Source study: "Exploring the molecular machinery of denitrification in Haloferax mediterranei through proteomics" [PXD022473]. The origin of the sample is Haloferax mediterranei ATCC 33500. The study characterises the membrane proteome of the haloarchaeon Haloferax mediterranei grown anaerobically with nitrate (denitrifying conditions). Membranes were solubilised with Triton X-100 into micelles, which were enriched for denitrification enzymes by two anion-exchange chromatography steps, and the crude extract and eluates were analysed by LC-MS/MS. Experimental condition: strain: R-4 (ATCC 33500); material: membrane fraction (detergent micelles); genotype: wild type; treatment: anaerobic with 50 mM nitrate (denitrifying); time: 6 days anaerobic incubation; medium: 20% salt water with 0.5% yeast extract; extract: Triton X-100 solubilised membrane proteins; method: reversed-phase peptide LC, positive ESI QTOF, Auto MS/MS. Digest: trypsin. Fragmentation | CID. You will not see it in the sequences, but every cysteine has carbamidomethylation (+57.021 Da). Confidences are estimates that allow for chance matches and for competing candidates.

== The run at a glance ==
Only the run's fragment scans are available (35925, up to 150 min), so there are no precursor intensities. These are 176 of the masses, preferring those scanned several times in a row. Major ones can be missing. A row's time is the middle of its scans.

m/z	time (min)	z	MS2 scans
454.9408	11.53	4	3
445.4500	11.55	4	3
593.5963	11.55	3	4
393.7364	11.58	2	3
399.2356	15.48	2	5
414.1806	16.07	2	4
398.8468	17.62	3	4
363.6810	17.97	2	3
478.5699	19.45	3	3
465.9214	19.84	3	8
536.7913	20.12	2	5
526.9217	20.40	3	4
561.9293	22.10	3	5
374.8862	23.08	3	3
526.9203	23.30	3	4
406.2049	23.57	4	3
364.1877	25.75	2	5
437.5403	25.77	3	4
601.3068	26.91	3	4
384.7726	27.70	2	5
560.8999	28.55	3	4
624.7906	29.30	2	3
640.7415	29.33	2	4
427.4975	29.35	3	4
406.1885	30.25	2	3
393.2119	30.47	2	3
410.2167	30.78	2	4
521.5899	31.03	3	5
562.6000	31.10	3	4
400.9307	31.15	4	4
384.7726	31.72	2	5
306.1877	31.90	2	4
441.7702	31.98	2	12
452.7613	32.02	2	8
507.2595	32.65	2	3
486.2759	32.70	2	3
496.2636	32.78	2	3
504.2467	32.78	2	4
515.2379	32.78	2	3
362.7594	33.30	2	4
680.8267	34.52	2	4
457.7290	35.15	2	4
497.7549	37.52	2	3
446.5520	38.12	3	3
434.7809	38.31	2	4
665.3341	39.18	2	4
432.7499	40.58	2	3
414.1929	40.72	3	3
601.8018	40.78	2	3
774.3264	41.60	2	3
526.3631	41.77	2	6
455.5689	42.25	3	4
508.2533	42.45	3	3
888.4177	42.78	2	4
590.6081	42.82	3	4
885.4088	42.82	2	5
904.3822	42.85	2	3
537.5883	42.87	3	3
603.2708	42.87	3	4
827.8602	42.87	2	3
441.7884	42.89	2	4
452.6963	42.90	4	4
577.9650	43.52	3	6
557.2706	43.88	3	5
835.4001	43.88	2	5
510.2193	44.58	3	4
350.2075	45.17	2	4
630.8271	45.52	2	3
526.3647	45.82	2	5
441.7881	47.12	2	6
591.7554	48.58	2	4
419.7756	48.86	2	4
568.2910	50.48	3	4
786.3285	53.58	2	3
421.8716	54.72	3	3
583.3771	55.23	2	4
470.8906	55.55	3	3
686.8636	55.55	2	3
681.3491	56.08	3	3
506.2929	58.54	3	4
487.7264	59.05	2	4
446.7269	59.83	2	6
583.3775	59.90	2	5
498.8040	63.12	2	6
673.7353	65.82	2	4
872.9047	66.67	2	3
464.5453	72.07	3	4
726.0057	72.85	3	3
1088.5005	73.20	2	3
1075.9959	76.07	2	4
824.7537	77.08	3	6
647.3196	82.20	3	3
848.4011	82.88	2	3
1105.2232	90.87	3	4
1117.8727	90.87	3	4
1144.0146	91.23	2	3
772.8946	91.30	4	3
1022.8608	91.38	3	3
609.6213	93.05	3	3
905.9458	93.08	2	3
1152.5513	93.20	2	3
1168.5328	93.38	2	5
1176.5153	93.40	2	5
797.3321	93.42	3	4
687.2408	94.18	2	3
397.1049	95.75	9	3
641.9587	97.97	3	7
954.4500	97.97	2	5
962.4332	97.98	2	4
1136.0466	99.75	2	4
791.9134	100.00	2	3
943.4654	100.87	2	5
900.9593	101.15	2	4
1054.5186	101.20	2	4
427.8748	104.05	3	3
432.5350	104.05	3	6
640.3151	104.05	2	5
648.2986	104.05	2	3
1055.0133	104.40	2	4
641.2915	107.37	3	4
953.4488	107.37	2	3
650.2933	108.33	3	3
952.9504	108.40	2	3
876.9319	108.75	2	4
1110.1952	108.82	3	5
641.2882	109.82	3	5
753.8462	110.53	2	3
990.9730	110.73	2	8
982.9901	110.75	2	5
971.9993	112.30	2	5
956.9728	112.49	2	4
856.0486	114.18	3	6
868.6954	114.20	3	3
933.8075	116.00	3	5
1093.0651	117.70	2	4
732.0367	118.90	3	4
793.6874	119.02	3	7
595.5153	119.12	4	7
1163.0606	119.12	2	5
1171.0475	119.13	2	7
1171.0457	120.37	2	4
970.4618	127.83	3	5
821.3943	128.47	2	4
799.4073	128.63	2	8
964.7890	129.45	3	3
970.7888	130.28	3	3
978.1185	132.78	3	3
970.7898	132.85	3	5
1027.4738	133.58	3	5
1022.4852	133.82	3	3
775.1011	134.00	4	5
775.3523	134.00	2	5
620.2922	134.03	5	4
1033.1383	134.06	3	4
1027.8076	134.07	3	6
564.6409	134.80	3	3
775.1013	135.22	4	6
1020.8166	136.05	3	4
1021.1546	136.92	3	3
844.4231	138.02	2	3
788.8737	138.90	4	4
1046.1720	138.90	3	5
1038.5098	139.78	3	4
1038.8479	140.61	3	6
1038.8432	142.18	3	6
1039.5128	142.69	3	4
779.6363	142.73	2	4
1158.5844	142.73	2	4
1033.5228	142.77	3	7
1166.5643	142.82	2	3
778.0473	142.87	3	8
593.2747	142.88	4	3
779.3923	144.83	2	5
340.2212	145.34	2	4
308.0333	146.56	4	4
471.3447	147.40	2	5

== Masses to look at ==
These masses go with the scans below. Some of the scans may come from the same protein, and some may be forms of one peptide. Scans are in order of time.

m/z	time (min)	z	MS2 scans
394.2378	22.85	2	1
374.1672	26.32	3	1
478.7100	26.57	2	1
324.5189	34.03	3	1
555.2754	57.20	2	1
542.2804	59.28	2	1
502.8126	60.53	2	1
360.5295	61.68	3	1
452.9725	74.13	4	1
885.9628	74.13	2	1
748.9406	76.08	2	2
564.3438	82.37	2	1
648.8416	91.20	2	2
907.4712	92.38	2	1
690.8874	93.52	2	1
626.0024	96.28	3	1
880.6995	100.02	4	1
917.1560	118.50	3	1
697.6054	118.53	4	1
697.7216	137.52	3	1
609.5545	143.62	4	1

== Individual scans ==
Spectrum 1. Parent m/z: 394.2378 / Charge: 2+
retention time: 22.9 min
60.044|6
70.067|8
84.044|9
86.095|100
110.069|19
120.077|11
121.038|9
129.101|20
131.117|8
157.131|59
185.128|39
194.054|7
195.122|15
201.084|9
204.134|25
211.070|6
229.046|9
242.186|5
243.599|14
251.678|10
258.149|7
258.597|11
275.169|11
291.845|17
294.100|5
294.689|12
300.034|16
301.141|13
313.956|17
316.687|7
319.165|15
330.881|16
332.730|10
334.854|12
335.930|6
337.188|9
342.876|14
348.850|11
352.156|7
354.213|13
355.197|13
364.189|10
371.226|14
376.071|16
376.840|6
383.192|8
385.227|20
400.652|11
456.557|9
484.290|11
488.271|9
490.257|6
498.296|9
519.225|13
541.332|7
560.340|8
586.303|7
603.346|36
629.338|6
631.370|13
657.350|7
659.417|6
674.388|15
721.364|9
Fragment ions: 204.134: y2 | 319.165: y3 | 490.257: y4 | 603.346: y5 | 674.388: y6 | 185.128: b2 | 129.101: y1-H2O | 657.350: y6-NH3 | 157.131: a2 | 385.227: prec-H2O++ | 86.095: imm(L/I)
Sequences that fit:
#1 LAIK[Carbamyl]DGK - fairly confident, 90%

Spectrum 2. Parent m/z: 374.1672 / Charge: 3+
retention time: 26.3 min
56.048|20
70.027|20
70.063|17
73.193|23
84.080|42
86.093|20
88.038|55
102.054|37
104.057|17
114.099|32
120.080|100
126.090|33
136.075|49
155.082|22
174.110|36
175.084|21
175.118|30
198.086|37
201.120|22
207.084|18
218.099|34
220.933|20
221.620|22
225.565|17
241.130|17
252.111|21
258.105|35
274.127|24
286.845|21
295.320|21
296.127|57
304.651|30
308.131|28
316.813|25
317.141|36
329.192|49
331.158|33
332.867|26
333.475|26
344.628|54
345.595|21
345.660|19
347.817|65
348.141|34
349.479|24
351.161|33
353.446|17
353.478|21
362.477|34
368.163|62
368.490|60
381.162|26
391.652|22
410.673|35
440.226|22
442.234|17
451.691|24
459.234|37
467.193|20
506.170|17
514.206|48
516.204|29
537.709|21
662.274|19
Fragment ions: no assignments
Sequences that fit: unassigned

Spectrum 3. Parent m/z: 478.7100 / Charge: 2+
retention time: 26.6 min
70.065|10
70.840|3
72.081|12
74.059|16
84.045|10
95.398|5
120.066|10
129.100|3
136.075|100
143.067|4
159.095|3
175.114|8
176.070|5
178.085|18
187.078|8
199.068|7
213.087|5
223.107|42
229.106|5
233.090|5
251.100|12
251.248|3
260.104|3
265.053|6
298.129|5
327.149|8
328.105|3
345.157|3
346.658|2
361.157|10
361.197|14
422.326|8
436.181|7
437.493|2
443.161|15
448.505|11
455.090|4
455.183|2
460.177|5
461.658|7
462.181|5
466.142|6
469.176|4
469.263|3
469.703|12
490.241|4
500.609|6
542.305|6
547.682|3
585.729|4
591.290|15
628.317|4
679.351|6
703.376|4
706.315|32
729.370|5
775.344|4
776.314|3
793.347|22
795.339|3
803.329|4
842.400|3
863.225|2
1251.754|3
Fragment ions: 361.197: y2 | 490.241: y3 | 591.290: y4 | 706.315: y5 | 793.347: y6 | 251.100: b2 | 775.344: y6-H2O | 776.314: y6-NH3 | 233.090: b2-H2O | 223.107: a2 | 469.703: prec-H2O++ | 74.059: imm(T) | 84.045: imm(E-H2O) | 136.075: imm(Y) | 159.095: imm(W)
Sequences that fit:
#1 YSDTEWR - confident, 99%

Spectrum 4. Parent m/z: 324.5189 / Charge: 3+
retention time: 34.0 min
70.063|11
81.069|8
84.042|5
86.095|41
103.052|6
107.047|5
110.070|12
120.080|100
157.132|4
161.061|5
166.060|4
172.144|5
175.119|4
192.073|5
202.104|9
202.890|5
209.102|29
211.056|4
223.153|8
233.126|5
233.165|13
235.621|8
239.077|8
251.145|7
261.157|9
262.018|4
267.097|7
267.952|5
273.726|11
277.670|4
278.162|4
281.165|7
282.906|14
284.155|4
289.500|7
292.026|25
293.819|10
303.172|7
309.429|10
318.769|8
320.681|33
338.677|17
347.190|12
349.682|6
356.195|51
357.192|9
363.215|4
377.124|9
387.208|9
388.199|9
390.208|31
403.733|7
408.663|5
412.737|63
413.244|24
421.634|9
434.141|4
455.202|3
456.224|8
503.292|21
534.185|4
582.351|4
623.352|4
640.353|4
Fragment ions: 175.119: y1 | 303.172: y3 | 390.208: y4 | 503.292: y5 | 640.353: y6 | 320.681: y6++ | 356.195: y7++ | 412.737: y8++ | 261.157: b2 | 582.351: b5 | 347.190: y7-H2O++ | 403.733: y8-H2O++ | 233.165: a2 | 209.102: int(AH) | 86.095: imm(L/I) | 110.070: imm(H) | 120.080: imm(F)
Sequences that fit:
#1 FLAHLSGAR - confident, 99%

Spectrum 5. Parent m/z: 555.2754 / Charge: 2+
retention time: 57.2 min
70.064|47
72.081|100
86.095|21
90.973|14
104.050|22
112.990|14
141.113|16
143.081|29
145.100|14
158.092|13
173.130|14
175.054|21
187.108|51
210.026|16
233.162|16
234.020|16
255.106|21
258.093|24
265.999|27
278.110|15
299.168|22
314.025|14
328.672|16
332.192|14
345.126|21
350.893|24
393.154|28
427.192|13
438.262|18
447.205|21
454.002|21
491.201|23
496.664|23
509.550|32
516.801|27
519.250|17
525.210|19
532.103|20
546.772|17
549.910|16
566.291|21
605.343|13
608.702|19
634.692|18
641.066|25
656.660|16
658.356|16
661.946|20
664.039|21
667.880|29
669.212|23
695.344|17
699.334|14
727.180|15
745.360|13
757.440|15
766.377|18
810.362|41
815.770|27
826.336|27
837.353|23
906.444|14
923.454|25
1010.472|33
Fragment ions: 566.291: y4 | 695.344: y5 | 810.362: y6 | 923.454: y7 | 1010.472: y8 | 187.108: b2 | 158.092: y1-NH3 | 546.772: prec-NH3++ | 72.081: imm(V) | 86.095: imm(L/I)
Sequences that fit:
#1 VSLDELYDR - confident, 99%

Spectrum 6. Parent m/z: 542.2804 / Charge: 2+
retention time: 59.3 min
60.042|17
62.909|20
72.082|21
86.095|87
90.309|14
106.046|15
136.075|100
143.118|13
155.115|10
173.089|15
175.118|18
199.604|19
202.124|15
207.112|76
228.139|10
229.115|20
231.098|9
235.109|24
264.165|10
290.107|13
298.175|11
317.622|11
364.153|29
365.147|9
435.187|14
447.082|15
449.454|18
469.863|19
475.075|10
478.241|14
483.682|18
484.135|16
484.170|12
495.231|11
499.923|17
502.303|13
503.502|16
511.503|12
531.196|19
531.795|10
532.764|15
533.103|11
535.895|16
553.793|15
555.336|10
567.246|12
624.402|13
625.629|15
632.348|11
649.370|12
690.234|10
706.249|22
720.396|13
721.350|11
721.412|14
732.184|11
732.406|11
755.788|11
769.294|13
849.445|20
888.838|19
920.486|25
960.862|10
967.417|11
Fragment ions: 175.118: y1 | 502.303: y4 | 649.370: y5 | 720.396: y6 | 849.445: y7 | 920.486: y8 | 235.109: b2 | 364.153: b3 | 435.187: b4 | 632.348: y5-NH3 | 207.112: a2 | 72.082: imm(V) | 86.095: imm(L/I) | 136.075: imm(Y)
Sequences that fit:
#1 YAEAFDIVR - confident, 99%

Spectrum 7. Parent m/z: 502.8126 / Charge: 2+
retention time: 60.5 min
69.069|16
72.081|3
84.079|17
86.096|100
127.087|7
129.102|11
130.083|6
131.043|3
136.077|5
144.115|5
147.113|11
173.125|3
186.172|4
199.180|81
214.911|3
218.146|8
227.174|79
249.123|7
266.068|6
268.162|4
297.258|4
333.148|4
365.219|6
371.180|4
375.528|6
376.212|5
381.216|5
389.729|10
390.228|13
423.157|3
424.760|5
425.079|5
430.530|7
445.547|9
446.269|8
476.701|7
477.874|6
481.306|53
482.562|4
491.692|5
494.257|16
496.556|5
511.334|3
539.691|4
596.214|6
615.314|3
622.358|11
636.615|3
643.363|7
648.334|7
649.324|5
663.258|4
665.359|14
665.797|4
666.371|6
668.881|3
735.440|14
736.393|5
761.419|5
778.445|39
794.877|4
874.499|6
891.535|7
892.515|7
Fragment ions: 147.113: y1 | 218.146: y2 | 365.219: y3 | 494.257: y4 | 665.359: y5 | 778.445: y6 | 389.729: y6++ | 891.535: y7 | 446.269: y7++ | 227.174: b2 | 129.102: y1-H2O | 648.334: y5-NH3 | 761.419: y6-NH3 | 381.216: y6-NH3++ | 874.499: y7-NH3 | 199.180: a2 | 84.079: imm(K-NH3) | 86.096: imm(L/I)
Sequences that fit:
#1 ILIK[Carbamyl]EFAK - fairly confident, 90%

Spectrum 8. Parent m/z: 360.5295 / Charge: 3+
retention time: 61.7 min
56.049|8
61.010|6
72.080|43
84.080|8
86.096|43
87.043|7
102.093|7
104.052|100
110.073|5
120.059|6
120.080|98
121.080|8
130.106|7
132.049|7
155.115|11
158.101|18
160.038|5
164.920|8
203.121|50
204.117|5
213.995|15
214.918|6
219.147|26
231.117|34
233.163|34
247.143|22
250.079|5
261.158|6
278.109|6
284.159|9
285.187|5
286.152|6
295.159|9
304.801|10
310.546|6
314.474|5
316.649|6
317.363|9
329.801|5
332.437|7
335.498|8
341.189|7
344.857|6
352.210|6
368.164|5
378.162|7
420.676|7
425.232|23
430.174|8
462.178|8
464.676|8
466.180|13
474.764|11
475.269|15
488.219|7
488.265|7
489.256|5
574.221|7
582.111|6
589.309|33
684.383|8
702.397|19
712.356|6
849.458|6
Fragment ions: 341.189: y3 | 488.265: y4 | 589.309: y5 | 295.159: y5++ | 702.397: y6 | 849.458: y7 | 425.232: y7++ | 474.764: y8++ | 231.117: b2 | 286.152: y5-H2O++ | 684.383: y6-H2O | 203.121: a2 | 219.147: int(VF-CO) | 233.163: int(FL-CO) | 247.143: int(VF) | 261.158: int(FL) | 72.080: imm(V) | 84.080: imm(K-NH3) | 86.096: imm(L/I) | 104.052: imm(M) | 110.073: imm(H) | 120.080: imm(F)
Sequences that fit:
#1 MVFLTFHGK - confident, 99%

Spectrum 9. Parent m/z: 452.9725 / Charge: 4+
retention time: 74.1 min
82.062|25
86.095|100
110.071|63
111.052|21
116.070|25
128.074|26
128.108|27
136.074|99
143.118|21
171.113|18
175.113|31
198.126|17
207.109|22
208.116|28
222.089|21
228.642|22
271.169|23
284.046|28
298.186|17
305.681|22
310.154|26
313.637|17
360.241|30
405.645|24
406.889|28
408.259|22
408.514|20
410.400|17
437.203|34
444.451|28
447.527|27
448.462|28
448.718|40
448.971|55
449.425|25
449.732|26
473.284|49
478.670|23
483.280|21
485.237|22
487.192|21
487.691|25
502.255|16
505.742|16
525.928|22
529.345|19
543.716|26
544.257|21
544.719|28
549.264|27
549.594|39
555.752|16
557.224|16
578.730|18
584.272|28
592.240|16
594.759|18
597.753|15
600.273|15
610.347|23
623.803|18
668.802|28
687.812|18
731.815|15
Fragment ions: no assignments
Sequences that fit: unassigned

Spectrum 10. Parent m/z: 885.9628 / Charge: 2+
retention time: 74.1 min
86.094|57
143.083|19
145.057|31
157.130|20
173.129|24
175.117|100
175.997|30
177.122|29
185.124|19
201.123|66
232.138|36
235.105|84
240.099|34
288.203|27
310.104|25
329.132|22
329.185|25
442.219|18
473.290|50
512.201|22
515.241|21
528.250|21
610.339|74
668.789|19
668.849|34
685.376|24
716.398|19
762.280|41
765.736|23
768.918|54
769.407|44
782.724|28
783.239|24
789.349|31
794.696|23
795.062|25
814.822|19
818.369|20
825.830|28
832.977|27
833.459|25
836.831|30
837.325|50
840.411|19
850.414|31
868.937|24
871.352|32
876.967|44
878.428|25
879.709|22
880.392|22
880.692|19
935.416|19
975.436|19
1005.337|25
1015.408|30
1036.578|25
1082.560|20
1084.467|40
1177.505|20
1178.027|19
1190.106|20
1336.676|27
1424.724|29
Fragment ions: 175.117: y1 | 288.203: y2 | 473.290: y4 | 610.339: y5 | 1036.578: y9 | 1336.676: y12 | 668.849: y12++ | 768.918: y14++ | 235.105: b2 | 935.416: b9 | 789.349: b8-NH3 | 876.967: prec-H2O++ | 86.094: imm(L/I)
Sequences that fit:
#1 YALSQDGAEIIHNALR - confident, 99%

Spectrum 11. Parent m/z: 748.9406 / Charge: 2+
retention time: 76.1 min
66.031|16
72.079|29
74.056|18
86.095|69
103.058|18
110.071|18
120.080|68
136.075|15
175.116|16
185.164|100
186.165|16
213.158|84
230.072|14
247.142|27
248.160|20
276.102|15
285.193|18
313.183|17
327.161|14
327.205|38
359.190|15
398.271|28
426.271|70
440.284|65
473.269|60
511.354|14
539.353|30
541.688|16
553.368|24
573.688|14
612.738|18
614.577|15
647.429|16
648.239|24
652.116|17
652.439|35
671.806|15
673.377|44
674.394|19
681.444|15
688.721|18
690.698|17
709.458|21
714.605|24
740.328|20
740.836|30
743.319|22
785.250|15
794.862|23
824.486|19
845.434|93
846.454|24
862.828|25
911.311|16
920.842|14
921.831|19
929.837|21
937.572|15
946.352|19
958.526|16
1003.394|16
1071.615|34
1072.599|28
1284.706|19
Fragment ions: 248.160: y2 | 473.269: y4 | 673.377: y6 | 845.434: y8 | 958.526: y9 | 1071.615: y10 | 1284.706: y13 | 213.158: b2 | 327.205: b4 | 426.271: b5 | 539.353: b6 | 652.439: b7 | 709.458: b8 | 824.486: b9 | 937.572: b10 | 359.190: y3-NH3 | 185.164: a2 | 72.079: imm(V) | 86.095: imm(L/I)
Sequences that fit:
#1 IVGGVLIGDLSPQTK - confident, 99%

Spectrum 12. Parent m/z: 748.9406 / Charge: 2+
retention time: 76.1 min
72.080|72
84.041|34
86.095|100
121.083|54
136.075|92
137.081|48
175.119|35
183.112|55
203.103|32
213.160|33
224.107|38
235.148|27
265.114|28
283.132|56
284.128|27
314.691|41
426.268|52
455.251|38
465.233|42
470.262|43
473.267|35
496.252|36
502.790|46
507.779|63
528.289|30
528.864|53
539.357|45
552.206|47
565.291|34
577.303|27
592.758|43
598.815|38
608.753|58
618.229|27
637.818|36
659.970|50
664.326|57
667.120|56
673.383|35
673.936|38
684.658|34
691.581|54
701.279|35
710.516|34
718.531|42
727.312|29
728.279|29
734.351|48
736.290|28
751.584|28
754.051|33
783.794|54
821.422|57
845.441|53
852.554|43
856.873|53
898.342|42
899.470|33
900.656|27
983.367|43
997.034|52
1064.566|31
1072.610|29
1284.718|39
The same precursor as scan 11 and at about the same time. Shared peaks include that scan's b2, b5, b6, y4, y6, y8 and y13.
Fragment ions: 473.267: y4 | 673.383: y6 | 845.441: y8 | 1284.718: y13 | 213.160: b2 | 426.268: b5 | 539.357: b6 | 72.080: imm(V) | 86.095: imm(L/I)
Sequences that fit:
#1 IVGGVLIGDLSPQTK - fairly confident, 90%

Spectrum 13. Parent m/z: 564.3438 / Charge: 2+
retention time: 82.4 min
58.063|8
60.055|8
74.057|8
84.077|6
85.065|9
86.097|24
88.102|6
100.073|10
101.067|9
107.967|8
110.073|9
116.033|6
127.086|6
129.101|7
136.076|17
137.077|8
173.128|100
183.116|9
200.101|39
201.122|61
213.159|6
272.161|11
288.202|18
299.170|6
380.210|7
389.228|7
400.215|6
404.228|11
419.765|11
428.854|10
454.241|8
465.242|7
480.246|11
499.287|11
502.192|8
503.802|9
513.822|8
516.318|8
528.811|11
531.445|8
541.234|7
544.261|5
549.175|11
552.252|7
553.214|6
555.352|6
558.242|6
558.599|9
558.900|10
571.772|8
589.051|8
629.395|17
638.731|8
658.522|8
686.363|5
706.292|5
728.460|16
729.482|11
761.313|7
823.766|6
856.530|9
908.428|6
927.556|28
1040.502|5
Fragment ions: 288.202: y2 | 516.318: y4 | 629.395: y5 | 728.460: y6 | 856.530: y7 | 927.556: y8 | 513.822: y9++ | 201.122: b2 | 272.161: b3 | 400.215: b4 | 499.287: b5 | 419.765: y7-H2O++ | 183.116: b2-H2O | 173.128: a2 | 200.101: int(AQ) | 213.159: int(VL) | 299.170: int(VAQ) | 86.097: imm(L/I)
Sequences that fit:
#1 TVAQVLLDLR - confident, 99%

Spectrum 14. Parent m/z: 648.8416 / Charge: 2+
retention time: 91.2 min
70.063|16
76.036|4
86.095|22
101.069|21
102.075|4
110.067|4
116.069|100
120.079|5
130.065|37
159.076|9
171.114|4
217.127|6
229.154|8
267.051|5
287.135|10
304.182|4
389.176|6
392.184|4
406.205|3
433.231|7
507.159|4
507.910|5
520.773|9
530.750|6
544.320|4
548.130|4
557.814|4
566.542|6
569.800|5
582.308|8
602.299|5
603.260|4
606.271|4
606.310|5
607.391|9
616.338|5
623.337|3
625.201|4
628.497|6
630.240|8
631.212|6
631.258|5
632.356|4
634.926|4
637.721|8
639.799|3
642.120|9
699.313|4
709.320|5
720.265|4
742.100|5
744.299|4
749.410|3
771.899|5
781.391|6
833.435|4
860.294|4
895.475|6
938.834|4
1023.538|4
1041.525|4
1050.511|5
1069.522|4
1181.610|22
Fragment ions: 116.069: y1 | 229.154: y2 | 569.800: y9++ | 159.076: b2 | 287.135: b3 | 781.391: b7 | 1181.610: b10 | 1050.511: b9-H2O | 582.308: b10-H2O++ | 70.063: imm(P) | 86.095: imm(L/I) | 120.079: imm(F)
Sequences that fit:
#1 SAQFPLHTWLP - fairly confident, 95%

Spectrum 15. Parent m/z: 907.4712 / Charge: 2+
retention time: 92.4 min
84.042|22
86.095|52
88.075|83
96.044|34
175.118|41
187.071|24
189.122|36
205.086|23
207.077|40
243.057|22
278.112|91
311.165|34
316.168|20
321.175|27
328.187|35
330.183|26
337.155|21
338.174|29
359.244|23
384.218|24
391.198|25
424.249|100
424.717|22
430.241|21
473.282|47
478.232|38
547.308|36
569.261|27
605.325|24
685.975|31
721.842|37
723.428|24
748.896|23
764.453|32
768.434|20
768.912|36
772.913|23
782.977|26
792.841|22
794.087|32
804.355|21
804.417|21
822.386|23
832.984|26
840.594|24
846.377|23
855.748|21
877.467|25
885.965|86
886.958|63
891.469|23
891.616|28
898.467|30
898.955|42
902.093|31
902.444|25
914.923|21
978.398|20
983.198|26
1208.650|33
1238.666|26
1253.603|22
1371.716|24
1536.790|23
Compared with scan 10, this peptide measures about 43.02 Da heavier. Recurring here: that scan's y1, y4 and y14++.
Fragment ions: 175.118: y1 | 359.244: y3 | 473.282: y4 | 723.428: y6 | 547.308: y10++ | 1208.650: y11 | 1536.790: y14 | 768.912: y14++ | 804.417: y15++ | 207.077: b1 | 278.112: b2 | 391.198: b3 | 478.232: b4 | 978.398: b9 | 898.467: prec-H2O++ | 898.955: prec-NH3++ | 86.095: imm(L/I)
Sequences that fit:
#1 [Carbamyl]-YALSQDGAEIIHNALR - fairly confident, 90%

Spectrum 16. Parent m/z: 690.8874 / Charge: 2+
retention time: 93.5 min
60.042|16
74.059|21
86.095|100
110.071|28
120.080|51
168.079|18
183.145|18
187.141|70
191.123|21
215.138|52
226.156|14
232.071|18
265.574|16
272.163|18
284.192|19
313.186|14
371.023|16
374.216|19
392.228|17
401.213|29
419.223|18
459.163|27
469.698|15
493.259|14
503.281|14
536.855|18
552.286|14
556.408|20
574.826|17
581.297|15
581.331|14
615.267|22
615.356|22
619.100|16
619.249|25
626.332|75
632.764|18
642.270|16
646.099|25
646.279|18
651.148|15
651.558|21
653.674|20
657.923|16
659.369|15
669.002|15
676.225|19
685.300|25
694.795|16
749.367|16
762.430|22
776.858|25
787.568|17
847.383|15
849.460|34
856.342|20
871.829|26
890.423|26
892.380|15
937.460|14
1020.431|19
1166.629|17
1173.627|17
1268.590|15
Fragment ions: 374.216: y3 | 615.356: y6 | 762.430: y7 | 849.460: y8 | 1166.629: y11 | 215.138: b2 | 272.163: b3 | 419.223: b4 | 401.213: b4-H2O | 74.059: a1 | 187.141: a2 | 313.186: int(IAQ) | 86.095: imm(L/I) | 120.080: imm(F)
Sequences that fit:
#1 TLGFLSFGAIAQR - confident, 99%

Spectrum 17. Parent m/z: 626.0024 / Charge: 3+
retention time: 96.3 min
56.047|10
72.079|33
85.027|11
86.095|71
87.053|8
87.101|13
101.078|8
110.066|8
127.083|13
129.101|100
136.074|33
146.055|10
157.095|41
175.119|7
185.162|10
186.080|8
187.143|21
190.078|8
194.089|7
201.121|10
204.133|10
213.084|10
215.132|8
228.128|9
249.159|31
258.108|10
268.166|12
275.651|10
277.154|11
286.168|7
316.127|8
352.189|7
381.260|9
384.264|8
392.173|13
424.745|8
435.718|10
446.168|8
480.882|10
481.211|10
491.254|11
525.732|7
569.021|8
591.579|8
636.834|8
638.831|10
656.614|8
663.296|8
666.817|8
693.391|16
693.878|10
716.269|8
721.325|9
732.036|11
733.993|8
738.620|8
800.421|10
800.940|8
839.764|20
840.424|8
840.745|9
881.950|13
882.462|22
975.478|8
Fragment ions: 175.119: y1 | 636.834: y10++ | 693.391: y11++ | 800.421: y13++ | 881.950: y14++ | 277.154: b2 | 491.254: b4 | 384.264: y3-NH3 | 249.159: a2 | 72.079: imm(V) | 86.095: imm(L/I) | 136.074: imm(Y)
Sequences that fit:
#1 IYDVLNSLEQYHLIR - fairly confident, 90%

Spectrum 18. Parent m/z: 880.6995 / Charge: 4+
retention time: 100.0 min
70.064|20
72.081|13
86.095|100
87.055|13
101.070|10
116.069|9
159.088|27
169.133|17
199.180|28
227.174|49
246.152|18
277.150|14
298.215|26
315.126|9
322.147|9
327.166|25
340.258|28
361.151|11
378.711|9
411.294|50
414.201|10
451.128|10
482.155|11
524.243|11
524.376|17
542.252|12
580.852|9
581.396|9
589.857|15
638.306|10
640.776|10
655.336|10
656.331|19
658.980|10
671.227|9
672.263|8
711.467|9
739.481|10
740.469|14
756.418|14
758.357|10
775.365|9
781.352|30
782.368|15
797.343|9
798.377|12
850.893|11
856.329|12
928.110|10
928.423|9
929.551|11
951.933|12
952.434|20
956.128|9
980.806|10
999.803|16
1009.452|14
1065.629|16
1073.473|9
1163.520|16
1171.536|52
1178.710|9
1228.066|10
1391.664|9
Fragment ions: 246.152: y2 | 850.893: y14++ | 951.933: y16++ | 1073.473: y18++ | 1171.536: y20++ | 781.352: y20+++ | 1228.066: y21++ | 227.174: b2 | 340.258: b3 | 411.294: b4 | 524.376: b5 | 581.396: b6 | 1065.629: b11 | 1178.710: b12 | 199.180: a2 | 315.126: int(QDA) | 327.166: int(PTQ) | 70.064: imm(P) | 72.081: imm(V) | 86.095: imm(L/I) | 87.055: imm(N) | 101.070: imm(Q) | 159.088: imm(W) | 952.434: y16++ isotope
Sequences that fit:
#1 LLLAIGGTPTQLPVENSDADGIHHFWTFQDAR - fairly confident, 90%

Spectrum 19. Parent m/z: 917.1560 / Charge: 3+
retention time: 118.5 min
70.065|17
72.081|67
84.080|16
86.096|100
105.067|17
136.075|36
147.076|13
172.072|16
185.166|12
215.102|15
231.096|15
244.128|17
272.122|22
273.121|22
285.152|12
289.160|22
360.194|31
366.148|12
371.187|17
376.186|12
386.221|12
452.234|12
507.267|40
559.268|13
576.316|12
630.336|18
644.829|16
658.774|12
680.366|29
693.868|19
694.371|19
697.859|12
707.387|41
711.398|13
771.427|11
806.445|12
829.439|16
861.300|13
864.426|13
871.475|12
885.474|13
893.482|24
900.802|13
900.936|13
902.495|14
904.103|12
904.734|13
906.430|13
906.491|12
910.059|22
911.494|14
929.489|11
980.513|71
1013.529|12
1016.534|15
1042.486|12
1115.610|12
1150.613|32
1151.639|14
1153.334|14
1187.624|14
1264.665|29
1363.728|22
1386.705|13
Fragment ions: 289.160: y3 | 360.194: y4 | 507.267: y5 | 707.387: y7 | 806.445: y8 | 893.482: y9 | 980.513: y10 | 1150.613: y12 | 1264.665: y13 | 1363.728: y14 | 452.234: b8++ | 1016.534: b9 | 1115.610: b10 | 1386.705: b13 | 693.868: b13++ | 885.474: b17++ | 1013.529: b20-NH3++ | 185.166: a2 | 911.494: prec-NH3+++ | 172.072: int(NG) | 215.102: int(VD) | 244.128: int(DK) | 272.122: int(VDG) | 285.152: int(NGI) | 72.081: imm(V) | 84.080: imm(K-NH3) | 86.096: imm(L/I) | 694.371: b13++ isotope
Sequences that fit:
#1 VLDKFDQGIVDGVVNGISSVSLFAGGR - confident, 99%

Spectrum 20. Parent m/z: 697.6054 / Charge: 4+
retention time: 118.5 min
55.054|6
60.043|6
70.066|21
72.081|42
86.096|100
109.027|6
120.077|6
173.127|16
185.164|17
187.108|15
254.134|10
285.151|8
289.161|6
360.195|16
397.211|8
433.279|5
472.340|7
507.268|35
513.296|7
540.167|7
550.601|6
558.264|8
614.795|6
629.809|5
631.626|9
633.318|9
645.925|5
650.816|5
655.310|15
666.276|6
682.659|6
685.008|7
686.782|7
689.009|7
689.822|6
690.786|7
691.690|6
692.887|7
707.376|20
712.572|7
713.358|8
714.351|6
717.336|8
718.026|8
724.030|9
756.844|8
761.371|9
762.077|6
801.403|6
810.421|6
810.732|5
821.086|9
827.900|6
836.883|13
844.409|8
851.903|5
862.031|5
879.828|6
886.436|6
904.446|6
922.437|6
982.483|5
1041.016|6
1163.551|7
Fragment ions: 289.161: y3 | 360.195: y4 | 507.268: y5 | 254.134: y5++ | 707.376: y7 | 886.436: y18++ | 904.446: b17++ | 1041.016: b20++ | 827.900: y17-H2O++ | 982.483: b19-H2O++ | 185.164: a2 | 187.108: int(SV) | 60.043: imm(S) | 72.081: imm(V) | 86.096: imm(L/I)
Sequences that fit:
#1 VLDKFDQGIVDGVVNGISSVSLFAGGR plus a calcium ion in place of two protons (+37.947 Da), site not determined - tentative, 40%
#2 something else - tentative, 60%

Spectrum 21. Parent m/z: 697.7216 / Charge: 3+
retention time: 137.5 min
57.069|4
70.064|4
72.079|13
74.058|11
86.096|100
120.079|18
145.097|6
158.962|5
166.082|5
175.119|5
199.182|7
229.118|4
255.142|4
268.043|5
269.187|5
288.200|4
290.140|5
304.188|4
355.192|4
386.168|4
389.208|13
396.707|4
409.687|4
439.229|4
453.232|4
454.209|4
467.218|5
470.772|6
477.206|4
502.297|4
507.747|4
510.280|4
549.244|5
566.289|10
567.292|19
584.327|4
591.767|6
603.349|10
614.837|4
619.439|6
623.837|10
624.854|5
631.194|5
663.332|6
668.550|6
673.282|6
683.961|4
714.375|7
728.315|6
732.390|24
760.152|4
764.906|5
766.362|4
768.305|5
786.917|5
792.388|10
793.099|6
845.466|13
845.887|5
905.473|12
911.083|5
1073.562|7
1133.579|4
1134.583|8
Fragment ions: 175.119: y1 | 290.140: y2 | 389.208: y3 | 502.297: y4 | 603.349: y5 | 732.390: y6 | 845.466: y7 | 566.289: b5 | 792.388: b7 | 905.473: b8 | 453.232: b8++ | 1133.579: b10 | 567.292: b10++ | 623.837: b11++ | 714.375: y6-H2O | 470.772: y8-H2O++ | 614.837: b11-H2O++ | 229.118: int(ID) | 70.064: imm(P) | 72.079: imm(V) | 74.058: imm(T) | 86.096: imm(L/I)
Sequences that fit:
#1 VSEHIPEIIDLIETLVDR - confident, 99%

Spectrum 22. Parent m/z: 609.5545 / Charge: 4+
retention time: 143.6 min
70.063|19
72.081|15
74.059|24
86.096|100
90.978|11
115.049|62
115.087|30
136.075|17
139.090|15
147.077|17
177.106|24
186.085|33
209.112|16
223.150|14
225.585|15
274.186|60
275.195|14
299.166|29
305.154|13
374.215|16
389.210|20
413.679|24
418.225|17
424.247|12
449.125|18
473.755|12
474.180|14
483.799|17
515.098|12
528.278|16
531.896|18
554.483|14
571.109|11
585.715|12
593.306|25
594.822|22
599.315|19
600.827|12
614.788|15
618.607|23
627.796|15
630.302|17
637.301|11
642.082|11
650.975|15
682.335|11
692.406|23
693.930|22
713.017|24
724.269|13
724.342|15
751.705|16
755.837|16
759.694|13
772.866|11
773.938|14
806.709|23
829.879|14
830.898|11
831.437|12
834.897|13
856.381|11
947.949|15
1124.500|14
Fragment ions: no assignments
Sequences that fit: no peptide assigned

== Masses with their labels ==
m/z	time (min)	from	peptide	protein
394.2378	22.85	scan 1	LAIK[Carbamyl]DGK	hcaD
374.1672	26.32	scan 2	no label	-
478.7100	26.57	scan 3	YSDTEWR	hcaD
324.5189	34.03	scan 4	FLAHLSGAR	Methyltransferase (I3R4K5)
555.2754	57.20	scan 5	VSLDELYDR	serA
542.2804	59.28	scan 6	YAEAFDIVR	Methyltransferase (I3R4K5)
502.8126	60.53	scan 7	ILIK[Carbamyl]EFAK	hcaD
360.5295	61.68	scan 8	MVFLTFHGK	nuoL
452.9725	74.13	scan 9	no label	-
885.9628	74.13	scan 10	YALSQDGAEIIHNALR	hcaD
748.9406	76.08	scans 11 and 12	IVGGVLIGDLSPQTK	hcaD
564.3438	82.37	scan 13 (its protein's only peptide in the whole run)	TVAQVLLDLR	CopG family transcriptional regulator (I3R7W5) (rests on one peptide)
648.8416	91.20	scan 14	SAQFPLHTWLP	nuoL
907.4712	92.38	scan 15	[Carbamyl]-YALSQDGAEIIHNALR	hcaD
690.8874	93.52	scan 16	TLGFLSFGAIAQR	serA
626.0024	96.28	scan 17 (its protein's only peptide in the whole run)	IYDVLNSLEQYHLIR	Transcription regulator (I3R735) (rests on one peptide)
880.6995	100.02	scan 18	LLLAIGGTPTQLPVENSDADGIHHFWTFQDAR	hcaD
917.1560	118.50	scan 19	VLDKFDQGIVDGVVNGISSVSLFAGGR	nuoL
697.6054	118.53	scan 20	VLDKFDQGIVDGVVNGISSVSLFAGGR plus a calcium ion in place of two protons (+37.947 Da), site not determined (only a guess)	nuoL, if the peptide is right
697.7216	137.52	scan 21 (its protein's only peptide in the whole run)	VSEHIPEIIDLIETLVDR	cysS (rests on one peptide)
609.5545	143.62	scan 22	no label	-

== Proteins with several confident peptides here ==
- Scans 1, 3, 7, 10, 11, 12, 15 and 18: 6 peptides of Ferredoxin:NAD+ oxidoreductase (hcaD, I3R731). These scans cover residues 44-51, 103-134, 181-196, 349-355 and 357-378 of its 413 residues.
- Scans 4 and 6: 2 peptides of Methyltransferase (HFX_1457, I3R4K5). These scans cover residues 48-56 and 138-146 of its 222 residues.
- Scans 5 and 16: 2 peptides of C-terminal binding protein (serA, I3R1Y6). These scans cover residues 136-148 and 180-188 of its 311 residues.
- Scans 8, 14 and 19: 3 peptides of NADH dehydrogenase, subunit L (Ubiquinone) (nuoL, I3R392). These scans cover residues 249-259, 460-468 and 617-643 of its 678 residues. Scan 20 may belong here too.